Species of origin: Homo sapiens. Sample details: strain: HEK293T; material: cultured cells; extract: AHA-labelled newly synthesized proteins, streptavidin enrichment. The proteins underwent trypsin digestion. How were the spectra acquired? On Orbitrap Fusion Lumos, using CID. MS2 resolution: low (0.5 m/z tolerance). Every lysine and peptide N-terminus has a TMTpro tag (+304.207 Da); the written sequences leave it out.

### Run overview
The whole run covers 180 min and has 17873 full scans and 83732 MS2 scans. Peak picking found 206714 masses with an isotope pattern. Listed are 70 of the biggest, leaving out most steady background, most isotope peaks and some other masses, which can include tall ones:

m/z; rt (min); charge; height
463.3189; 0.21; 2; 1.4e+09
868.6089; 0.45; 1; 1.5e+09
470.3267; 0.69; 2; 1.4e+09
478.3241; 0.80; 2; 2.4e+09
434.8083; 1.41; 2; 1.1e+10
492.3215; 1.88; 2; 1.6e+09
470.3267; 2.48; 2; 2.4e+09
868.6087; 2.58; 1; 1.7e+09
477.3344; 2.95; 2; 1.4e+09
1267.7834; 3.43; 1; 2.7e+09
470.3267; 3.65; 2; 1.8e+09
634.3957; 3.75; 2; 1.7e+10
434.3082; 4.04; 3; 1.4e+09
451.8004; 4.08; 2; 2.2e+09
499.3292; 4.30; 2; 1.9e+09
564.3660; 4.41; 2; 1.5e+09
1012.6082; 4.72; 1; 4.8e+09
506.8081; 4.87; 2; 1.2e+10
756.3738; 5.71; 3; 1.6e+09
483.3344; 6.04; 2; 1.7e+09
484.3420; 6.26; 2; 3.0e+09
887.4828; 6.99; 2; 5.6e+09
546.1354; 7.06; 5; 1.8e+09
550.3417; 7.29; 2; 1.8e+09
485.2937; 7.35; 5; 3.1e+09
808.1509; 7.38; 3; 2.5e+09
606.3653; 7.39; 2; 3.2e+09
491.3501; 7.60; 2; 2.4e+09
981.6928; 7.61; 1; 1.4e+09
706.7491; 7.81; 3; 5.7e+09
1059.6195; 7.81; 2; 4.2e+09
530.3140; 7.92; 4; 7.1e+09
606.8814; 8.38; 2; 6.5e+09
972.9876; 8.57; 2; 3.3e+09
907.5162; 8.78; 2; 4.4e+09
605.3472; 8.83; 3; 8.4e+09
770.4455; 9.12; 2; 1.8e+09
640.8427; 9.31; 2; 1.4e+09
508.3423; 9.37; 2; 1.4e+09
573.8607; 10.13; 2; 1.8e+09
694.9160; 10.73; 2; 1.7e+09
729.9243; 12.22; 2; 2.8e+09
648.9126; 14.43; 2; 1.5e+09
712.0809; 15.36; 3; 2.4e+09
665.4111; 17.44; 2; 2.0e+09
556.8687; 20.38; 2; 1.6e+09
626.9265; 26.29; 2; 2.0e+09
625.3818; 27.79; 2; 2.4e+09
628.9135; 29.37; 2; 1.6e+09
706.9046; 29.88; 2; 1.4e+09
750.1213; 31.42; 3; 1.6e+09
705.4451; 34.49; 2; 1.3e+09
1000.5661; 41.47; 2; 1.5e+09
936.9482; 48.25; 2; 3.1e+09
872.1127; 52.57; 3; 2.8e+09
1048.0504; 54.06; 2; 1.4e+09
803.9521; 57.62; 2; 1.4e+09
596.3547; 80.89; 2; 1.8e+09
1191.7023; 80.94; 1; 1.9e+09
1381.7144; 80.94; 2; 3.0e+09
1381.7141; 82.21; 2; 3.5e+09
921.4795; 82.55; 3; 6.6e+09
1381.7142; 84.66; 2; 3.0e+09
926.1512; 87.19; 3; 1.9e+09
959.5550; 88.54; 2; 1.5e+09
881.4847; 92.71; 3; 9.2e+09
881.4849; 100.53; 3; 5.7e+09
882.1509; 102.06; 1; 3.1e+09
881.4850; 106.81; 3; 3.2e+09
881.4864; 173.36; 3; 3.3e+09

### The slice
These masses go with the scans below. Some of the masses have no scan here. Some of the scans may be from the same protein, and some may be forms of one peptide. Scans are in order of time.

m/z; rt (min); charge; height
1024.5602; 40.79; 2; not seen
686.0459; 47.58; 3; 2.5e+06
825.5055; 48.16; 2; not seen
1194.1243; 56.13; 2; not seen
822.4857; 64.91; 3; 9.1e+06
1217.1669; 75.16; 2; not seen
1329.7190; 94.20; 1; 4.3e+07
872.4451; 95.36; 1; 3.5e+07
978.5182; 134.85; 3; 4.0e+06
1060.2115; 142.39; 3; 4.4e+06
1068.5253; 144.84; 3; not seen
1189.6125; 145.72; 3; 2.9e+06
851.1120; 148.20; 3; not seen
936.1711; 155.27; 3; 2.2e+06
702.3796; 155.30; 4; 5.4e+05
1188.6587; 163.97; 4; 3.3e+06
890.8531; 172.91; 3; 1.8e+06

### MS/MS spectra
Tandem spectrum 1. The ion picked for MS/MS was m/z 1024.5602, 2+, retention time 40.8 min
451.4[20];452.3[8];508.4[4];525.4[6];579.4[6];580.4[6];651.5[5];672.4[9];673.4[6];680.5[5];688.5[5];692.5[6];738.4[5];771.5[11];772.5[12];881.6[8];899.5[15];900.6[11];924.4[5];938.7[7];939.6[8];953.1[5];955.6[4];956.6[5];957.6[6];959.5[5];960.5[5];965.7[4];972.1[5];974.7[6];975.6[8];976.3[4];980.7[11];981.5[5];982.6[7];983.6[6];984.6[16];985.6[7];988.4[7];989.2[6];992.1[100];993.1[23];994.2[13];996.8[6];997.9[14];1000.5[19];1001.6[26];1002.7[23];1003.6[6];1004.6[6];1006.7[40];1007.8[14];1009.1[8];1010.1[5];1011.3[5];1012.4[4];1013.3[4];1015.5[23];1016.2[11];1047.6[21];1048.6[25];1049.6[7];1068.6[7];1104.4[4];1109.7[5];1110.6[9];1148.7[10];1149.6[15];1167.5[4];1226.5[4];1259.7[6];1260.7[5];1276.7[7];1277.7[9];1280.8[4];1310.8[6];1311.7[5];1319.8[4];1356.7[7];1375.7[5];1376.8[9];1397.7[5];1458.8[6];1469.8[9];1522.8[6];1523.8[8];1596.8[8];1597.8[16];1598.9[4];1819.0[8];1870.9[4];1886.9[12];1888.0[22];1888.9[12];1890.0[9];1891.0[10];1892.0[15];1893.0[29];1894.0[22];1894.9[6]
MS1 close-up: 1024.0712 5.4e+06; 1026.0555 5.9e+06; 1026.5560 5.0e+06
Interpretation: GYFVQ(deam)TPEELQK 0.25 / other 0.75
From: 2-hydroxyacyl-CoA lyase 1 (HACL1, Q9UJ83), if the peptide is right
Explained peaks: 451.4 y1, 452.3 y1 isotope, 525.4 b2, 579.4 y2, 672.4 b3, 692.5 y3, 771.5 b4, 900.6 b5, 984.6 b6-17, 985.6 b6-17 isotope, 1001.6 b6, 1015.5 precursor-18^2+, 1047.6 y6, 1148.7 y7, 1259.7 y8-18, 1277.7 y8, 1356.7 b9, 1376.8 y9, 1469.8 b10, 1523.8 y10, 1597.8 b11, 1598.9 b11 isotope

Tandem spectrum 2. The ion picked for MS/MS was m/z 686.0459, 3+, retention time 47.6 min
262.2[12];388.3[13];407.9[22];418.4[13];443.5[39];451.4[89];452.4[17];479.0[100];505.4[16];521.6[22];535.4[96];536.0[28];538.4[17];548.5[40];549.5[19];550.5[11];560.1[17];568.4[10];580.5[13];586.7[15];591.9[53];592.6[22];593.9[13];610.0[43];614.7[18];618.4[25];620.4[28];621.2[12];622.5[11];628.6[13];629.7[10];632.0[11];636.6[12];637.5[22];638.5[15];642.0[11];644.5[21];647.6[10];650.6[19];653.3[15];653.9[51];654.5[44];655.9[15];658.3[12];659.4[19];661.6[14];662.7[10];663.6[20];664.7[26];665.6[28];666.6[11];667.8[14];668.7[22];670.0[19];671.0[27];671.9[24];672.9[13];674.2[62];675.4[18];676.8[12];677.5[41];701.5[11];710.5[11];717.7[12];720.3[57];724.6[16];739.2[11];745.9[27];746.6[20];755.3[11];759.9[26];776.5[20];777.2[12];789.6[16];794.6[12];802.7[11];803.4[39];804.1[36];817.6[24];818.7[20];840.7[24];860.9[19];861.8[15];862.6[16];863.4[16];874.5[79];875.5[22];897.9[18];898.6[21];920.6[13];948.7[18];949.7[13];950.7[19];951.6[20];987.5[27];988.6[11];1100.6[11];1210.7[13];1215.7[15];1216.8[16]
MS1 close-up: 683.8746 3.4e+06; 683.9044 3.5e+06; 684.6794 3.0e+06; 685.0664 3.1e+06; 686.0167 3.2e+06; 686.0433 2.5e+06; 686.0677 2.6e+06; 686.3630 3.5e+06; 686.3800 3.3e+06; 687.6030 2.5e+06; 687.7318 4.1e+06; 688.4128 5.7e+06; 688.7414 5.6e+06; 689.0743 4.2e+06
Interpretation: LMHQAALLGQALQDSR 0.98
From: Thioredoxin reductase 1, cytoplasmic (TXNRD1, Q16881)
Explained peaks: 262.2 y2, 407.9 b4^2+, 418.4 b1, 443.5 b5^2+, 479.0 b6^2+, 505.4 y4, 535.4 b7^2+, 586.7 y11^2+, 591.9 b8^2+, 618.4 y5, 620.4 b9^2+, 720.3 b11^2+, 776.5 b12^2+, 817.6 y7, 840.7 b13^2+, 874.5 y8, 875.5 y8 isotope, 987.5 y9, 988.6 y9 isotope, 1100.6 y10

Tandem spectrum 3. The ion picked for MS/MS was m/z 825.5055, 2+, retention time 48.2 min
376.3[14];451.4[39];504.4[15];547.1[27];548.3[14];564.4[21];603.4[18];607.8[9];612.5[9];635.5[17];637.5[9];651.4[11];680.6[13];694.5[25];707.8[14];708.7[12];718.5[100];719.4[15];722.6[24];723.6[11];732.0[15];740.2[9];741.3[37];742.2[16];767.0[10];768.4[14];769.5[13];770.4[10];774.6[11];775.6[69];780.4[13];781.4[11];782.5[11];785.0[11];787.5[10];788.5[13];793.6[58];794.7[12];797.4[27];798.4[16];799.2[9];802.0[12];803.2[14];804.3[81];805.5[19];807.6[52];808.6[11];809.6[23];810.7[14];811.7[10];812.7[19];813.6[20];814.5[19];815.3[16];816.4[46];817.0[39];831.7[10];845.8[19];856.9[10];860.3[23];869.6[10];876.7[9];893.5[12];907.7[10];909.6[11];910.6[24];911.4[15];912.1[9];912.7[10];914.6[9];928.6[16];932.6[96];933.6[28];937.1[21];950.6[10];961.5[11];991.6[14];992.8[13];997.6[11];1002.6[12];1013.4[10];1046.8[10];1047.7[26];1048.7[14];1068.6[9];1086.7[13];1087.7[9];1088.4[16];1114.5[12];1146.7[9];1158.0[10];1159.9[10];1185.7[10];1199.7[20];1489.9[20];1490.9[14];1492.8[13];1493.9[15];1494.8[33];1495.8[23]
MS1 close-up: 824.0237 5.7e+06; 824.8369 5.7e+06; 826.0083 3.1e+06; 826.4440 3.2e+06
Interpretation: AQVDPLSALK 0.99
From: Muskelin (MKLN1, Q9UL63)
Explained peaks: 376.3 b1, 451.4 y1, 504.4 b2, 564.4 y2, 603.4 b3, 635.5 y3, 718.5 b4, 719.4 b4 isotope, 722.6 y4, 723.6 y4 isotope, 797.4 b5-18, 798.4 b5-18 isotope, 816.4 precursor-18^2+, 910.6 b6-18, 911.4 b6-18 isotope, 914.6 y6-18, 928.6 b6, 932.6 y6, 933.6 y6 isotope, 997.6 b7-18, 1047.7 y7, 1048.7 y7 isotope, 1086.7 b8, 1087.7 b8 isotope, 1146.7 y8, 1199.7 b9

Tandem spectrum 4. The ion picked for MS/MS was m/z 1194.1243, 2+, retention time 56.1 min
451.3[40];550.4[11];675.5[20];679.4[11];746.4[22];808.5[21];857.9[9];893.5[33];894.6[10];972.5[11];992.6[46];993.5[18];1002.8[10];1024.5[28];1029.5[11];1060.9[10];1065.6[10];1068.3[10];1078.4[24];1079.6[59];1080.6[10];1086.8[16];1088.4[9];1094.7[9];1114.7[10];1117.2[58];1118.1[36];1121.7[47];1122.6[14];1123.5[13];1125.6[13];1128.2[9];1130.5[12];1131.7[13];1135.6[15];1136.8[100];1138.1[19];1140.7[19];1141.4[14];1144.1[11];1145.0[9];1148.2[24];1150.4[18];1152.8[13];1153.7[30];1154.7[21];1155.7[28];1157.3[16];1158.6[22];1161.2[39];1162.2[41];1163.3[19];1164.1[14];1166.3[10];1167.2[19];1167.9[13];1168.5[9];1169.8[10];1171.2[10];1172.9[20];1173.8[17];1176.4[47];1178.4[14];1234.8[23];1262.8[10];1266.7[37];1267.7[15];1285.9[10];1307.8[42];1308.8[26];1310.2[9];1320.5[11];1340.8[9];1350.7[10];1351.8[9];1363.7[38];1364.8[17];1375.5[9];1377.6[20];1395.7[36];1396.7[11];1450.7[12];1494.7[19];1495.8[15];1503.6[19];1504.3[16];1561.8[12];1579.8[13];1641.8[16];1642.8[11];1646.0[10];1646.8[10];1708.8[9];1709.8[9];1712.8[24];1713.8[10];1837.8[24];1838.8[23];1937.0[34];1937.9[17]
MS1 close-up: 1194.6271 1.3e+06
Interpretation: PSGEAFVELESEEEVK 0.99
From: Heterogeneous nuclear ribonucleoprotein H2 (HNRNPH2, P55795)
Explained peaks: 451.3 y1, 550.4 y2, 675.5 b4, 679.4 y3, 746.4 b5, 808.5 y4, 893.5 b6, 894.6 b6 isotope, 992.6 b7, 1024.5 y6, 1121.7 b8, 1122.6 b8 isotope, 1135.6 y7-18, 1153.7 y7, 1154.7 y7 isotope, 1234.8 b9, 1266.7 y8, 1267.7 y8 isotope, 1363.7 b10, 1364.8 b10 isotope, 1395.7 y9, 1396.7 y9 isotope, 1450.7 b11, 1494.7 y10, 1495.8 y10 isotope, 1561.8 b12-18, 1579.8 b12, 1641.8 y11, 1642.8 y11 isotope, 1708.8 b13, 1709.8 b13 isotope, 1712.8 y12, 1713.8 y12 isotope, 1837.8 b14, 1838.8 b14 isotope, 1937.0 b15, 1937.9 b15 isotope

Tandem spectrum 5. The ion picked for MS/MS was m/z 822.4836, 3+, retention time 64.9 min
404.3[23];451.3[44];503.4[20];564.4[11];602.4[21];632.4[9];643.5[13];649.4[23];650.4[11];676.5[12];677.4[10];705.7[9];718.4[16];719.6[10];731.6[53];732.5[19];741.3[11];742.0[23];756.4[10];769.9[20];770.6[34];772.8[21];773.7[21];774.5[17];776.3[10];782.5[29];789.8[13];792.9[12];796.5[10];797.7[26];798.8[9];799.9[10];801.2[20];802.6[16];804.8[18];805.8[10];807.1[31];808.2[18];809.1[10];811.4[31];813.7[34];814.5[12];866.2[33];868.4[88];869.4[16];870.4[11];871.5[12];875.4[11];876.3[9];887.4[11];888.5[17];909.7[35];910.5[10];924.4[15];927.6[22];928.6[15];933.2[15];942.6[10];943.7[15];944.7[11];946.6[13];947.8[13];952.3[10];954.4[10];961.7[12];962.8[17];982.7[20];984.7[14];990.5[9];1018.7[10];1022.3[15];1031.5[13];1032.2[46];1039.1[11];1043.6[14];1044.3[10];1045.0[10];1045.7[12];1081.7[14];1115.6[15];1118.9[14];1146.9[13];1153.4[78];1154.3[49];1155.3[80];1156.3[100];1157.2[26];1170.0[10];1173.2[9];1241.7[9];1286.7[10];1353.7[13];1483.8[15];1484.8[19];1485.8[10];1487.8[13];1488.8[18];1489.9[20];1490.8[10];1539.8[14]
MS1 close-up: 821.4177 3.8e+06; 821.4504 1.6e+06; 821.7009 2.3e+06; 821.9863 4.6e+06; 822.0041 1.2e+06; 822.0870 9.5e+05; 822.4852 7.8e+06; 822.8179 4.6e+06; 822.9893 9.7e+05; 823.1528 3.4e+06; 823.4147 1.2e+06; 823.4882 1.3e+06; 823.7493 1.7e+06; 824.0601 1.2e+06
Interpretation: VVVEPVGPVGFKPETFR 0.99
From: Large ribosomal subunit protein mL37 (MRPL37, Q9BZE1)
Explained peaks: 404.3 b1, 503.4 b2, 602.4 b3, 643.5 y8^2+, 649.4 y5, 650.4 y5 isotope, 731.6 b4, 732.5 b4 isotope, 769.9 y11^2+, 868.4 y13^2+, 927.6 b6, 928.6 b6 isotope, 984.7 b7, 1022.3 b14^2+, 1031.5 y16^2+, 1081.7 y6 or b8

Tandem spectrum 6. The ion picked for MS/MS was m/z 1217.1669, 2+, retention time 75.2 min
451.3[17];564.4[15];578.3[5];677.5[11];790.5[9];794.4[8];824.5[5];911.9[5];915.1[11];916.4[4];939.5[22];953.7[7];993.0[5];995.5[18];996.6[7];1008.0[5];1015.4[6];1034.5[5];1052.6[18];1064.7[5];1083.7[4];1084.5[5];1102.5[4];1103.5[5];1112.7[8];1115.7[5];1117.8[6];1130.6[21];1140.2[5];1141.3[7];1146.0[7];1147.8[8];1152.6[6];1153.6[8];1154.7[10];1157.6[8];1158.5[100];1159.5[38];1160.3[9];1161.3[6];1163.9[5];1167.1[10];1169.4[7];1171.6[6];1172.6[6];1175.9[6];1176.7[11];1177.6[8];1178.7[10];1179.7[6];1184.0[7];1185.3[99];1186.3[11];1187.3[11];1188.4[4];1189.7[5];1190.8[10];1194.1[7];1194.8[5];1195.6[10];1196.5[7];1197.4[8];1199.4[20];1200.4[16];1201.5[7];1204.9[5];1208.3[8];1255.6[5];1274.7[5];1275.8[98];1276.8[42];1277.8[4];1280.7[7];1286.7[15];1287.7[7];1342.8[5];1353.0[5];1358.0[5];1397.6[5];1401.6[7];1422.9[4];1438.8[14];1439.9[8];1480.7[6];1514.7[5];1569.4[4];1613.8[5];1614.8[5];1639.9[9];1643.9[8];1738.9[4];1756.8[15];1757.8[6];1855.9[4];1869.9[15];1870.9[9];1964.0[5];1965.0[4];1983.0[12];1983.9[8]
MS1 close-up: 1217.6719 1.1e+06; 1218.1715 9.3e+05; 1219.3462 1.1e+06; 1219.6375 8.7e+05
Interpretation: WSSESNYPPQYLILK 0.99
From: Muskelin (MKLN1, Q9UL63)
Explained peaks: 451.3 y1, 564.4 y2, 578.3 b2, 677.5 y3, 790.5 y4, 794.4 b4, 953.7 y5, 995.5 b6, 996.6 b6 isotope, 1064.7 y6-17, 1130.6 a7, 1158.5 b7, 1159.5 b7 isotope, 1178.7 y7, 1179.7 y7 isotope, 1208.3 precursor-18^2+, 1255.6 b8, 1275.8 y8, 1276.8 y8 isotope, 1438.8 y9, 1439.9 y9 isotope, 1480.7 b10, 1639.9 y11, 1643.9 b11, 1738.9 b12-18, 1756.8 b12, 1757.8 b12 isotope, 1869.9 b13, 1870.9 b13 isotope, 1983.0 b14, 1983.9 b14 isotope

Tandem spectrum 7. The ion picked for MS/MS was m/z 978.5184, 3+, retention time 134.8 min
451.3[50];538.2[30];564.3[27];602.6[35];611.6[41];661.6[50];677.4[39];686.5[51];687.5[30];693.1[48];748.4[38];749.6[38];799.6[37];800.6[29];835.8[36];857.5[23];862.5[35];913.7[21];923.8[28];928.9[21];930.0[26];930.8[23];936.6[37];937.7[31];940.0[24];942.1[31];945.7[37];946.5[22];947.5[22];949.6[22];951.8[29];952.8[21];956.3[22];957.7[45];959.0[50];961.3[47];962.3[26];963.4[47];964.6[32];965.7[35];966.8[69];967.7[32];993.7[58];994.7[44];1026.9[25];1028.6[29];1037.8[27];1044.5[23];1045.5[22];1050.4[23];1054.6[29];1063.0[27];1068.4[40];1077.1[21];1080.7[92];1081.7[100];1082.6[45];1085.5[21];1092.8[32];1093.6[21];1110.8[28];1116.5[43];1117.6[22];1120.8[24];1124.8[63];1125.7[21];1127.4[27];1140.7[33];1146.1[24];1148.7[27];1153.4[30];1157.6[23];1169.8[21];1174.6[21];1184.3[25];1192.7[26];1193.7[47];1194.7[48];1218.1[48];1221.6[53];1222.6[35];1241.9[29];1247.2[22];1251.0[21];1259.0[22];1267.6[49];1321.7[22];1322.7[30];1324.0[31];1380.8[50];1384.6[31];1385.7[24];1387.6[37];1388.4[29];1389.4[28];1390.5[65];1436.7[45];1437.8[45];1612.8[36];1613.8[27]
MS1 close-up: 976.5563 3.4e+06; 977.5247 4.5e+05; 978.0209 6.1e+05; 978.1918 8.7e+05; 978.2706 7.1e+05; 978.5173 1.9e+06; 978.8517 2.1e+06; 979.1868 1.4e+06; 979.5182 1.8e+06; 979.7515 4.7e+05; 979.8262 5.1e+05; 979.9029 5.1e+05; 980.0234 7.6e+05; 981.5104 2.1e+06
Interpretation: MQLANTEEYIDGALSGHLGEVLIR 0.99
From: Small nuclear ribonucleoprotein F (SNRPF, P62306)
Explained peaks: 564.3 b2, 661.6 y13^2+, 677.4 b3, 686.5 y6, 687.5 y6 isotope, 748.4 b4, 799.6 y7, 835.8 b12^2+, 857.5 y16^2+, 862.5 b5, 936.6 y8, 963.4 b6, 964.6 b6 isotope, 993.7 y9, 994.7 y9 isotope, 1068.4 b17^2+, 1080.7 y10, 1092.8 b7, 1124.8 b18^2+, 1153.4 b19^2+, 1193.7 y11, 1218.1 b20^2+, 1221.6 b8, 1222.6 b8 isotope, 1267.6 b21^2+, 1321.7 y13, 1324.0 b22^2+, 1384.6 b9, 1385.7 b9 isotope, 1436.7 y14, 1437.8 y14 isotope, 1612.8 b11, 1613.8 b11 isotope

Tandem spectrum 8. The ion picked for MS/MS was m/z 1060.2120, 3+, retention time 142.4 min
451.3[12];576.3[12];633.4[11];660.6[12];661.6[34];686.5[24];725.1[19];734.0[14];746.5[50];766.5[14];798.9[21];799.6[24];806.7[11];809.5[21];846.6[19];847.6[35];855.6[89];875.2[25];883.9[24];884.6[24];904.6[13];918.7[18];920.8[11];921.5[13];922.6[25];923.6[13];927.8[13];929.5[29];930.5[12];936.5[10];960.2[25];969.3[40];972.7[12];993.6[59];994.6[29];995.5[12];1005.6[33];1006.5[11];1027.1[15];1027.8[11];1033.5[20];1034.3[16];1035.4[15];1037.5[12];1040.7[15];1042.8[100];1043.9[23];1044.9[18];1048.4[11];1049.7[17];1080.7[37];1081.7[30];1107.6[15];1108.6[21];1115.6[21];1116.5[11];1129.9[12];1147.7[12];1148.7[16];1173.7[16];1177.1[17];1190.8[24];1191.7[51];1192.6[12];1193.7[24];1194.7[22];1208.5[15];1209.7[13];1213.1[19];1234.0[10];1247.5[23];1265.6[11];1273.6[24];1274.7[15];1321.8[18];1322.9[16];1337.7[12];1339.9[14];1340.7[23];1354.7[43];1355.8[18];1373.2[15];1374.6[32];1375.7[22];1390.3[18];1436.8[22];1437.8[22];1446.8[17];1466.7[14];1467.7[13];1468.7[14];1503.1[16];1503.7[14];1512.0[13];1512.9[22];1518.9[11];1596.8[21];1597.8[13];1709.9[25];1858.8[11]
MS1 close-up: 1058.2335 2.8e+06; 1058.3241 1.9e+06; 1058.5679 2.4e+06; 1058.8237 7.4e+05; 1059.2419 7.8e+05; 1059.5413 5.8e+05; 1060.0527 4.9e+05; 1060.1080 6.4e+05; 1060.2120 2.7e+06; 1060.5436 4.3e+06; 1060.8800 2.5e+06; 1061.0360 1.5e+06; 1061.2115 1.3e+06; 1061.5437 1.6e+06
Relative to scan 7, this peptide measures about 245.08 Da heavier. The peaks in common include scan 7's y6, y7, y8, y10, y11, y13, y13^2+ and y14. Moved by the same mass: that scan's b2 to 809.5 (b4 here), b3 to 922.6 (b5 here), b5 to 1107.6 (b7 here), b7 to 1337.7 (b9 here), b8 to 1466.7 (b10 here).
Interpretation: MNMQLANTEEYIDGALSGHLGEVLIR 0.99
From: Small nuclear ribonucleoprotein F (SNRPF, P62306)
Explained peaks: 661.6 y13^2+, 686.5 y6, 799.6 y7, 809.5 b4, 921.5 y17^2+, 922.6 b5, 923.6 b5 isotope, 929.5 b13^2+, 936.5 y8, 1080.7 y10, 1081.7 y10 isotope, 1107.6 b7, 1190.8 b19^2+, 1191.7 b8-17, 1192.6 b8-17 isotope, 1193.7 y11, 1194.7 y11 isotope, 1321.8 y13, 1322.9 y13 isotope, 1337.7 b9, 1436.8 y14, 1437.8 y14 isotope, 1466.7 b10, 1467.7 b10 isotope, 1503.1 b25^2+

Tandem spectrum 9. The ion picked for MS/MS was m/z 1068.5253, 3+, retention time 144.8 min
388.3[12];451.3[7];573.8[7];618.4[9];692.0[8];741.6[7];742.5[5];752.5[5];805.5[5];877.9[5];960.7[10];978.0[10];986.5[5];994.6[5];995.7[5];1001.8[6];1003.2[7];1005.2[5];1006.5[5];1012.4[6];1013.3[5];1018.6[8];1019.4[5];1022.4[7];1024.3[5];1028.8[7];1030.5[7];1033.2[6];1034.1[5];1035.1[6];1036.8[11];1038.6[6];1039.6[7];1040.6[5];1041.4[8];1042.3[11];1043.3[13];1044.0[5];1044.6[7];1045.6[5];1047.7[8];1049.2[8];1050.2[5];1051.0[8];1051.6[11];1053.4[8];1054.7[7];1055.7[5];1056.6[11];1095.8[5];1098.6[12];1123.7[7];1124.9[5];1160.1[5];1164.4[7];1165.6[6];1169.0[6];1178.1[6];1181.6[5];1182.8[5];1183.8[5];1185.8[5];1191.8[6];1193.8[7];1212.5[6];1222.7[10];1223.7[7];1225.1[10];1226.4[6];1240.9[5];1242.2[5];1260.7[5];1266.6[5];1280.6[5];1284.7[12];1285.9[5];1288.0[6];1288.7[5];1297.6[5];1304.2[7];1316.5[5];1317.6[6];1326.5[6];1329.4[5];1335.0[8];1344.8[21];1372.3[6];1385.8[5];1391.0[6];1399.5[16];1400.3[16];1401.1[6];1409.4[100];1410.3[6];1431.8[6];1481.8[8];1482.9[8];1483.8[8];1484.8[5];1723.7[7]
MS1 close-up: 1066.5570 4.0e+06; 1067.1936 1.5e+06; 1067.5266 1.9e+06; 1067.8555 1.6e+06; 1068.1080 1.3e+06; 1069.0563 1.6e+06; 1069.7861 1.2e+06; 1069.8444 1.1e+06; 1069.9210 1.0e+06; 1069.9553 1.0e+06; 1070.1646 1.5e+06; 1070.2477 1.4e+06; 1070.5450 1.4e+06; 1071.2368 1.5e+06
Interpretation: FGEENIEVYHSYFWPLEWTIPSR 0.90
From: Thioredoxin reductase 1, cytoplasmic (TXNRD1, Q16881)
Explained peaks: 805.5 b11^2+, 960.7 b13^2+, 994.6 b6, 1041.4 y16^2+, 1053.4 b14^2+, 1098.6 y9, 1123.7 b7, 1124.9 b7 isotope, 1222.7 b8, 1223.7 b8 isotope, 1284.7 y10, 1285.9 y10 isotope, 1385.8 b9, 1431.8 y11

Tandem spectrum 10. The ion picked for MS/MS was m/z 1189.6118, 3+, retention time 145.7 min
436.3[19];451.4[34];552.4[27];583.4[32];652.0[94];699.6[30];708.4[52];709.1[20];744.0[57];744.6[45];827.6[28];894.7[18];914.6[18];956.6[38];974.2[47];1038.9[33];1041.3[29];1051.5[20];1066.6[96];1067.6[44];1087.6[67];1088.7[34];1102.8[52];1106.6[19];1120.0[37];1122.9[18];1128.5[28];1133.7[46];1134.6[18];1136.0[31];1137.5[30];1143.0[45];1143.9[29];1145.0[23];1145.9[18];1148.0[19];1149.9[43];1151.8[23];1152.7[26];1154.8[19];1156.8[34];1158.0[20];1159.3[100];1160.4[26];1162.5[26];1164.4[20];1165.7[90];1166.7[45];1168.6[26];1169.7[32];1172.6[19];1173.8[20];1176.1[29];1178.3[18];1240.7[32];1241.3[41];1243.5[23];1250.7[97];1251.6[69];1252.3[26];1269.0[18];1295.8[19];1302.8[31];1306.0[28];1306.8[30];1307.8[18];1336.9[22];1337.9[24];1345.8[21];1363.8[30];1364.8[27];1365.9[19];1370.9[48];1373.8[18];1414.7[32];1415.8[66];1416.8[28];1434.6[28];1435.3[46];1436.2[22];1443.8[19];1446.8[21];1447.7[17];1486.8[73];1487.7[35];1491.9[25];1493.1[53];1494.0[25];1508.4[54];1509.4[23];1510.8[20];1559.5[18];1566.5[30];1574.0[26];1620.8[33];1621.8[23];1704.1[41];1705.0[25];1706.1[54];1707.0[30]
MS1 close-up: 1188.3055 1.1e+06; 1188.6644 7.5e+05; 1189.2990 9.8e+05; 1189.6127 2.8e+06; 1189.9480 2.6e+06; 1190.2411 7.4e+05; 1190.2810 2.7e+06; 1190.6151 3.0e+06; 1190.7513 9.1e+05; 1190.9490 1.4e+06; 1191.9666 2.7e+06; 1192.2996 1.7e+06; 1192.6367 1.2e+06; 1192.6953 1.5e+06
Interpretation: MFPTIGDVHLAPFTDEQLYMEQFTK 0.99
From: Histone-arginine methyltransferase CARM1 (CARM1, Q86X55)
Explained peaks: 436.3 b1, 451.4 y1, 552.4 y2, 583.4 b2, 652.0 b9^2+, 699.6 y3, 708.4 b10^2+, 744.0 b11^2+, 827.6 y4, 894.7 b5, 956.6 y5, 974.2 b15^2+, 1038.9 b16^2+, 1041.3 y14^2+, 1066.6 b7, 1067.6 b7 isotope, 1087.6 y6, 1088.7 y6 isotope, 1102.8 b17^2+, 1159.3 b18^2+, 1165.7 b8, 1166.7 b8 isotope, 1240.7 b19^2+, 1250.7 y7, 1251.6 y7 isotope, 1302.8 b9, 1306.0 b20^2+, 1363.8 y8, 1364.8 y8 isotope, 1370.9 b21^2+, 1415.8 b10, 1416.8 b10 isotope, 1486.8 b11, 1487.7 b11 isotope, 1491.9 y9, 1493.1 y23^2+, 1508.4 b23^2+, 1566.5 y24^2+, 1620.8 y10, 1621.8 y10 isotope

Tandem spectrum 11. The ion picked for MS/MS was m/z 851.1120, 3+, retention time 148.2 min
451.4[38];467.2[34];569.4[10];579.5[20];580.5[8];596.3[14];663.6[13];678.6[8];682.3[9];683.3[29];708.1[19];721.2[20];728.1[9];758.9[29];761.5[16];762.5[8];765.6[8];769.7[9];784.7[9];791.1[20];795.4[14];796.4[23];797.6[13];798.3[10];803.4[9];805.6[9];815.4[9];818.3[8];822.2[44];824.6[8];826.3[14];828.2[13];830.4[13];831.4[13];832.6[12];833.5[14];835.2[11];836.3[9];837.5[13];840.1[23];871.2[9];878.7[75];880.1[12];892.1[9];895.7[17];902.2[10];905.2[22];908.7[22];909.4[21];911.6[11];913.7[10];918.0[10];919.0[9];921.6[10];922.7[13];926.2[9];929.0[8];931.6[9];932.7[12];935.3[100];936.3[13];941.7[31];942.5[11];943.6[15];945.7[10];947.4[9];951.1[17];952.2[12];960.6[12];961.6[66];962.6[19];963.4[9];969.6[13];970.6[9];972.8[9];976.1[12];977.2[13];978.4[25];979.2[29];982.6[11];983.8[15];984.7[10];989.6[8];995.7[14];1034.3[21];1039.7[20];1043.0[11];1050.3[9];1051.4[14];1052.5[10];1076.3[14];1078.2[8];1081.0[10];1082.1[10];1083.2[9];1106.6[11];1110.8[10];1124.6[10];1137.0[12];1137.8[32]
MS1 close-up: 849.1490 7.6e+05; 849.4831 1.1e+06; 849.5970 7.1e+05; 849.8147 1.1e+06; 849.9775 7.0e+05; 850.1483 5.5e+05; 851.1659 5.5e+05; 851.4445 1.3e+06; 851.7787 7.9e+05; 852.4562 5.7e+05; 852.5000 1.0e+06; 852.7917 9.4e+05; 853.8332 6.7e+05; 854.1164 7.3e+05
Interpretation: VEEVSLPEQVDIIISEPMGY 0.90
From: Histone-arginine methyltransferase CARM1 (CARM1, Q86X55)
Explained peaks: 467.2 y4, 596.3 y5, 683.3 y6, 708.1 b10^2+, 761.5 b4, 762.5 b4 isotope, 765.6 b11^2+, 796.4 y7, 797.6 y7 isotope, 822.2 b12^2+, 878.7 b13^2+, 935.3 b14^2+, 943.6 b6-18, 961.6 b6, 962.6 b6 isotope

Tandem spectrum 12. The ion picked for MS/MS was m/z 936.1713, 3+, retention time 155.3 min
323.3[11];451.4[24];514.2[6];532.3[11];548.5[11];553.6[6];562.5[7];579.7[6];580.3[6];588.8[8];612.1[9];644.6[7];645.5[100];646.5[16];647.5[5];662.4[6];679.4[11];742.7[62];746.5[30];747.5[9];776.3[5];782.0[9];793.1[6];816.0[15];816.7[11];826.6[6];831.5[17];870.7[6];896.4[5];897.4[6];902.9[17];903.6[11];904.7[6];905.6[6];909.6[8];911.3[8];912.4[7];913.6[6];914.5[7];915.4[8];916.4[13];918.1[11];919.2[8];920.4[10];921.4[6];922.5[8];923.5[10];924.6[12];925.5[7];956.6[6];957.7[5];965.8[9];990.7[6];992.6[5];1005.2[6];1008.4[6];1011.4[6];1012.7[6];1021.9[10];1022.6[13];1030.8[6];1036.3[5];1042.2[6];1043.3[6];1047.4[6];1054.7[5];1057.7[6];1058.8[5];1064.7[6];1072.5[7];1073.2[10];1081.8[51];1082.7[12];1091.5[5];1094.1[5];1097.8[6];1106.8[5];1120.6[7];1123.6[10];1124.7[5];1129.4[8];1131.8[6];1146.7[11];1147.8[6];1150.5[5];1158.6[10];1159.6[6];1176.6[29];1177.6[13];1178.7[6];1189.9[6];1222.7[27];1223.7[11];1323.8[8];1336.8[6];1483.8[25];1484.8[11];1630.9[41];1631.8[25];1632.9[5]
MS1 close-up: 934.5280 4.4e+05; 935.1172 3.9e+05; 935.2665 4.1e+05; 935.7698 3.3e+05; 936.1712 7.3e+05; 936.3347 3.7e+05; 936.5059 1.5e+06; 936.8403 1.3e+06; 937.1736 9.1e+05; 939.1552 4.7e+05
Interpretation: TQLFDTLVNFFPDSMTPPK 0.99
From: Muskelin (MKLN1, Q9UL63)
Explained peaks: 323.3 y3^2+, 451.4 y1, 548.5 y2, 612.1 b8^2+, 645.5 y3, 646.5 y3 isotope, 662.4 y9^2+, 742.7 b10^2+, 746.5 y4, 747.5 y4 isotope, 793.1 y11^2+, 816.0 b11^2+, 909.6 b5, 965.8 b14^2+, 992.6 b6-18, 1081.8 b16^2+, 1123.6 b7, 1124.7 b7 isotope, 1158.6 y8-18, 1159.6 y8-18 isotope, 1176.6 y8, 1177.6 y8 isotope, 1222.7 b8, 1223.7 b8 isotope, 1323.8 y9, 1336.8 b9, 1483.8 b10, 1484.8 b10 isotope, 1630.9 b11, 1631.8 b11 isotope

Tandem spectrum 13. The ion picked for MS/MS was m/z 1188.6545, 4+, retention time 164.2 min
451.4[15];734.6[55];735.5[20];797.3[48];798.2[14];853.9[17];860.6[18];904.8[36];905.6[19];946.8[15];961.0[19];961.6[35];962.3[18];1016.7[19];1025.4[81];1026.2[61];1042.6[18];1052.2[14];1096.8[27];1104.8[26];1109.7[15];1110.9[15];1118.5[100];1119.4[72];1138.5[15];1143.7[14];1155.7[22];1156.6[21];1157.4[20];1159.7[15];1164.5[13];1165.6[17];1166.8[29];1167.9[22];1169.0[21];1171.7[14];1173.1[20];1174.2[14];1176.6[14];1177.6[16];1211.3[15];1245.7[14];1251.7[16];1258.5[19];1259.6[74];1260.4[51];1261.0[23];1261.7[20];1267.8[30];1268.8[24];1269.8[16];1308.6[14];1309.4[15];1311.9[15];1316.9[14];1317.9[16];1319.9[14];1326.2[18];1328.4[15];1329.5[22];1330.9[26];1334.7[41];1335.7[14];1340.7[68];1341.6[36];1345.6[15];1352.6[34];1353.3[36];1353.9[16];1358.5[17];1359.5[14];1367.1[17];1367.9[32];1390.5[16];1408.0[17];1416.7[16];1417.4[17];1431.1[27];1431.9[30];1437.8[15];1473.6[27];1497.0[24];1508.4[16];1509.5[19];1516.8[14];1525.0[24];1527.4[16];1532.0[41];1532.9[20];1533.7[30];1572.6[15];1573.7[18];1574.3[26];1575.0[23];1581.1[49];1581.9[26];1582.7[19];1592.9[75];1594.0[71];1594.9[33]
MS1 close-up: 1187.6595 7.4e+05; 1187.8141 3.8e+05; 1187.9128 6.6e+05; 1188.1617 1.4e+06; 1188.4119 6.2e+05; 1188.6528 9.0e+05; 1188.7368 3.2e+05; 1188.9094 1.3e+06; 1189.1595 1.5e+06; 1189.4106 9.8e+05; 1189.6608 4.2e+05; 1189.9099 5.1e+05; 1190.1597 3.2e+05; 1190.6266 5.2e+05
Interpretation: NTPFLYDLVMTHALQWPSLTVQWLPEVTKPEGK 0.99
From: Histone-binding protein RBBP7 (RBBP7, Q16576)
Explained peaks: 451.4 y1, 734.6 y4, 735.5 y4 isotope, 797.3 y9^2+, 904.8 b13^2+, 946.8 y11^2+, 1025.4 b15^2+, 1110.9 y14^2+, 1118.5 b16^2+, 1155.7 b7, 1166.8 y5 or b17^2+, 1251.7 b8-17, 1259.6 y17^2+, 1267.8 y6, 1352.6 y18^2+, 1367.1 y7 or b21^2+, 1367.9 b9, 1416.7 y19^2+, 1431.1 b22^2+, 1508.4 y21^2+, 1575.0 y9-18, 1592.9 y9, 1594.0 y9 isotope

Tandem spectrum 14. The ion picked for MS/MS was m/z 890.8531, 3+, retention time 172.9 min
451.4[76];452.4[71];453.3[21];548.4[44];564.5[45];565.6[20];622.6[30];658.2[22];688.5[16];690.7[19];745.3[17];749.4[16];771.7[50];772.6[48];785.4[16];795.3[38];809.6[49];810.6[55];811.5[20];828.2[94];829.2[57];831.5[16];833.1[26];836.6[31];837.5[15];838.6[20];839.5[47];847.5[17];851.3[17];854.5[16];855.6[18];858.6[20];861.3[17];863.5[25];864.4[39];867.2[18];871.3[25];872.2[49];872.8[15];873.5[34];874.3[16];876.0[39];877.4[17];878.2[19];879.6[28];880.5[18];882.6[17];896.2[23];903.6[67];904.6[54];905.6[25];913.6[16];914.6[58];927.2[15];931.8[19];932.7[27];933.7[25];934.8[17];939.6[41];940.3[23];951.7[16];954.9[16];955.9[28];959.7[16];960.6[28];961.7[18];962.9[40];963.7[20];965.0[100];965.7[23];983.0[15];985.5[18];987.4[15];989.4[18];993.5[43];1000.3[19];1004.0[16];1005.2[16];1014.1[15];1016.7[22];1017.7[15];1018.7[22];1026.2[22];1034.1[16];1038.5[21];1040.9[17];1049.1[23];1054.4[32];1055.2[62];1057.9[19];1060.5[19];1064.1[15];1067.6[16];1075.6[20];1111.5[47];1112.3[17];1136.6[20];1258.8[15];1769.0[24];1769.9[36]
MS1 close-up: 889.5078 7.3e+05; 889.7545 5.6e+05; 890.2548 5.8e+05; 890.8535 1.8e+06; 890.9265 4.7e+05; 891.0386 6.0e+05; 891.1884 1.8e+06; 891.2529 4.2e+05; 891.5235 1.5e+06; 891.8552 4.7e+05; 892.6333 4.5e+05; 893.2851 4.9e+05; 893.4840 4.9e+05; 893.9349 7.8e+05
Interpretation: FPFIPM(ox)PLDYILPELLK 0.90
From: Branched-chain alpha-ketoacid dehydrogenase kinase (BCKDK, O14874)
Explained peaks: 451.4 y1, 564.5 y2, 565.6 y2 isotope, 771.7 b10^2+, 809.6 b4 or y11^2+, 828.2 b11^2+, 903.6 y5, 931.8 y13^2+, 1016.7 y6, 1017.7 y6 isotope, 1054.4 b15^2+

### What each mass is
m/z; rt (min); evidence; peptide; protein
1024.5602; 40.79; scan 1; GYFVQ(deam)TPEELQK (only a guess); HACL1, if the peptide is right
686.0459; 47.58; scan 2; LMHQAALLGQALQDSR; TXNRD1
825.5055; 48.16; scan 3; AQVDPLSALK; MKLN1
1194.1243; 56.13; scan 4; PSGEAFVELESEEEVK; HNRNPH2
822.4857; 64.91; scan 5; VVVEPVGPVGFKPETFR; MRPL37
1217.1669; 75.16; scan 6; WSSESNYPPQYLILK; MKLN1
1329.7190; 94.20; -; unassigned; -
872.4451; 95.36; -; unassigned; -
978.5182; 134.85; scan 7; MQLANTEEYIDGALSGHLGEVLIR; SNRPF
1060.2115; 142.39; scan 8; MNMQLANTEEYIDGALSGHLGEVLIR; SNRPF
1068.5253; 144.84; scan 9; FGEENIEVYHSYFWPLEWTIPSR; TXNRD1
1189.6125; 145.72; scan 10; MFPTIGDVHLAPFTDEQLYMEQFTK; CARM1
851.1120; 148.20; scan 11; VEEVSLPEQVDIIISEPMGY; CARM1
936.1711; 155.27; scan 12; TQLFDTLVNFFPDSMTPPK; MKLN1
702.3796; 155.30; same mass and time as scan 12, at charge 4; TQLFDTLVNFFPDSMTPPK; MKLN1
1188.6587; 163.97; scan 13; NTPFLYDLVMTHALQWPSLTVQWLPEVTKPEGK; RBBP7
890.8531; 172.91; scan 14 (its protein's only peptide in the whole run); FPFIPM(ox)PLDYILPELLK; BCKDK (rests on one peptide)

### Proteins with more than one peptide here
- Scans 2 and 9: 2 peptides of Thioredoxin reductase 1, cytoplasmic (TXNRD1, Q16881). These scans cover residues 219-234 and 544-566 of its 649 residues.
- Scans 3, 6 and 12: 3 peptides of Muskelin (MKLN1, Q9UL63). These scans cover residues 47-61, 648-657 and 708-726 of its 735 residues.
- Scans 7 and 8: 2 peptides of Small nuclear ribonucleoprotein F (SNRPF, P62306). These scans cover residues 40-65 of its 86 residues.
- Scans 10 and 11: 2 peptides of Histone-arginine methyltransferase CARM1 (CARM1, Q86X55). These scans cover residues 242-261 and 285-309 of its 608 residues.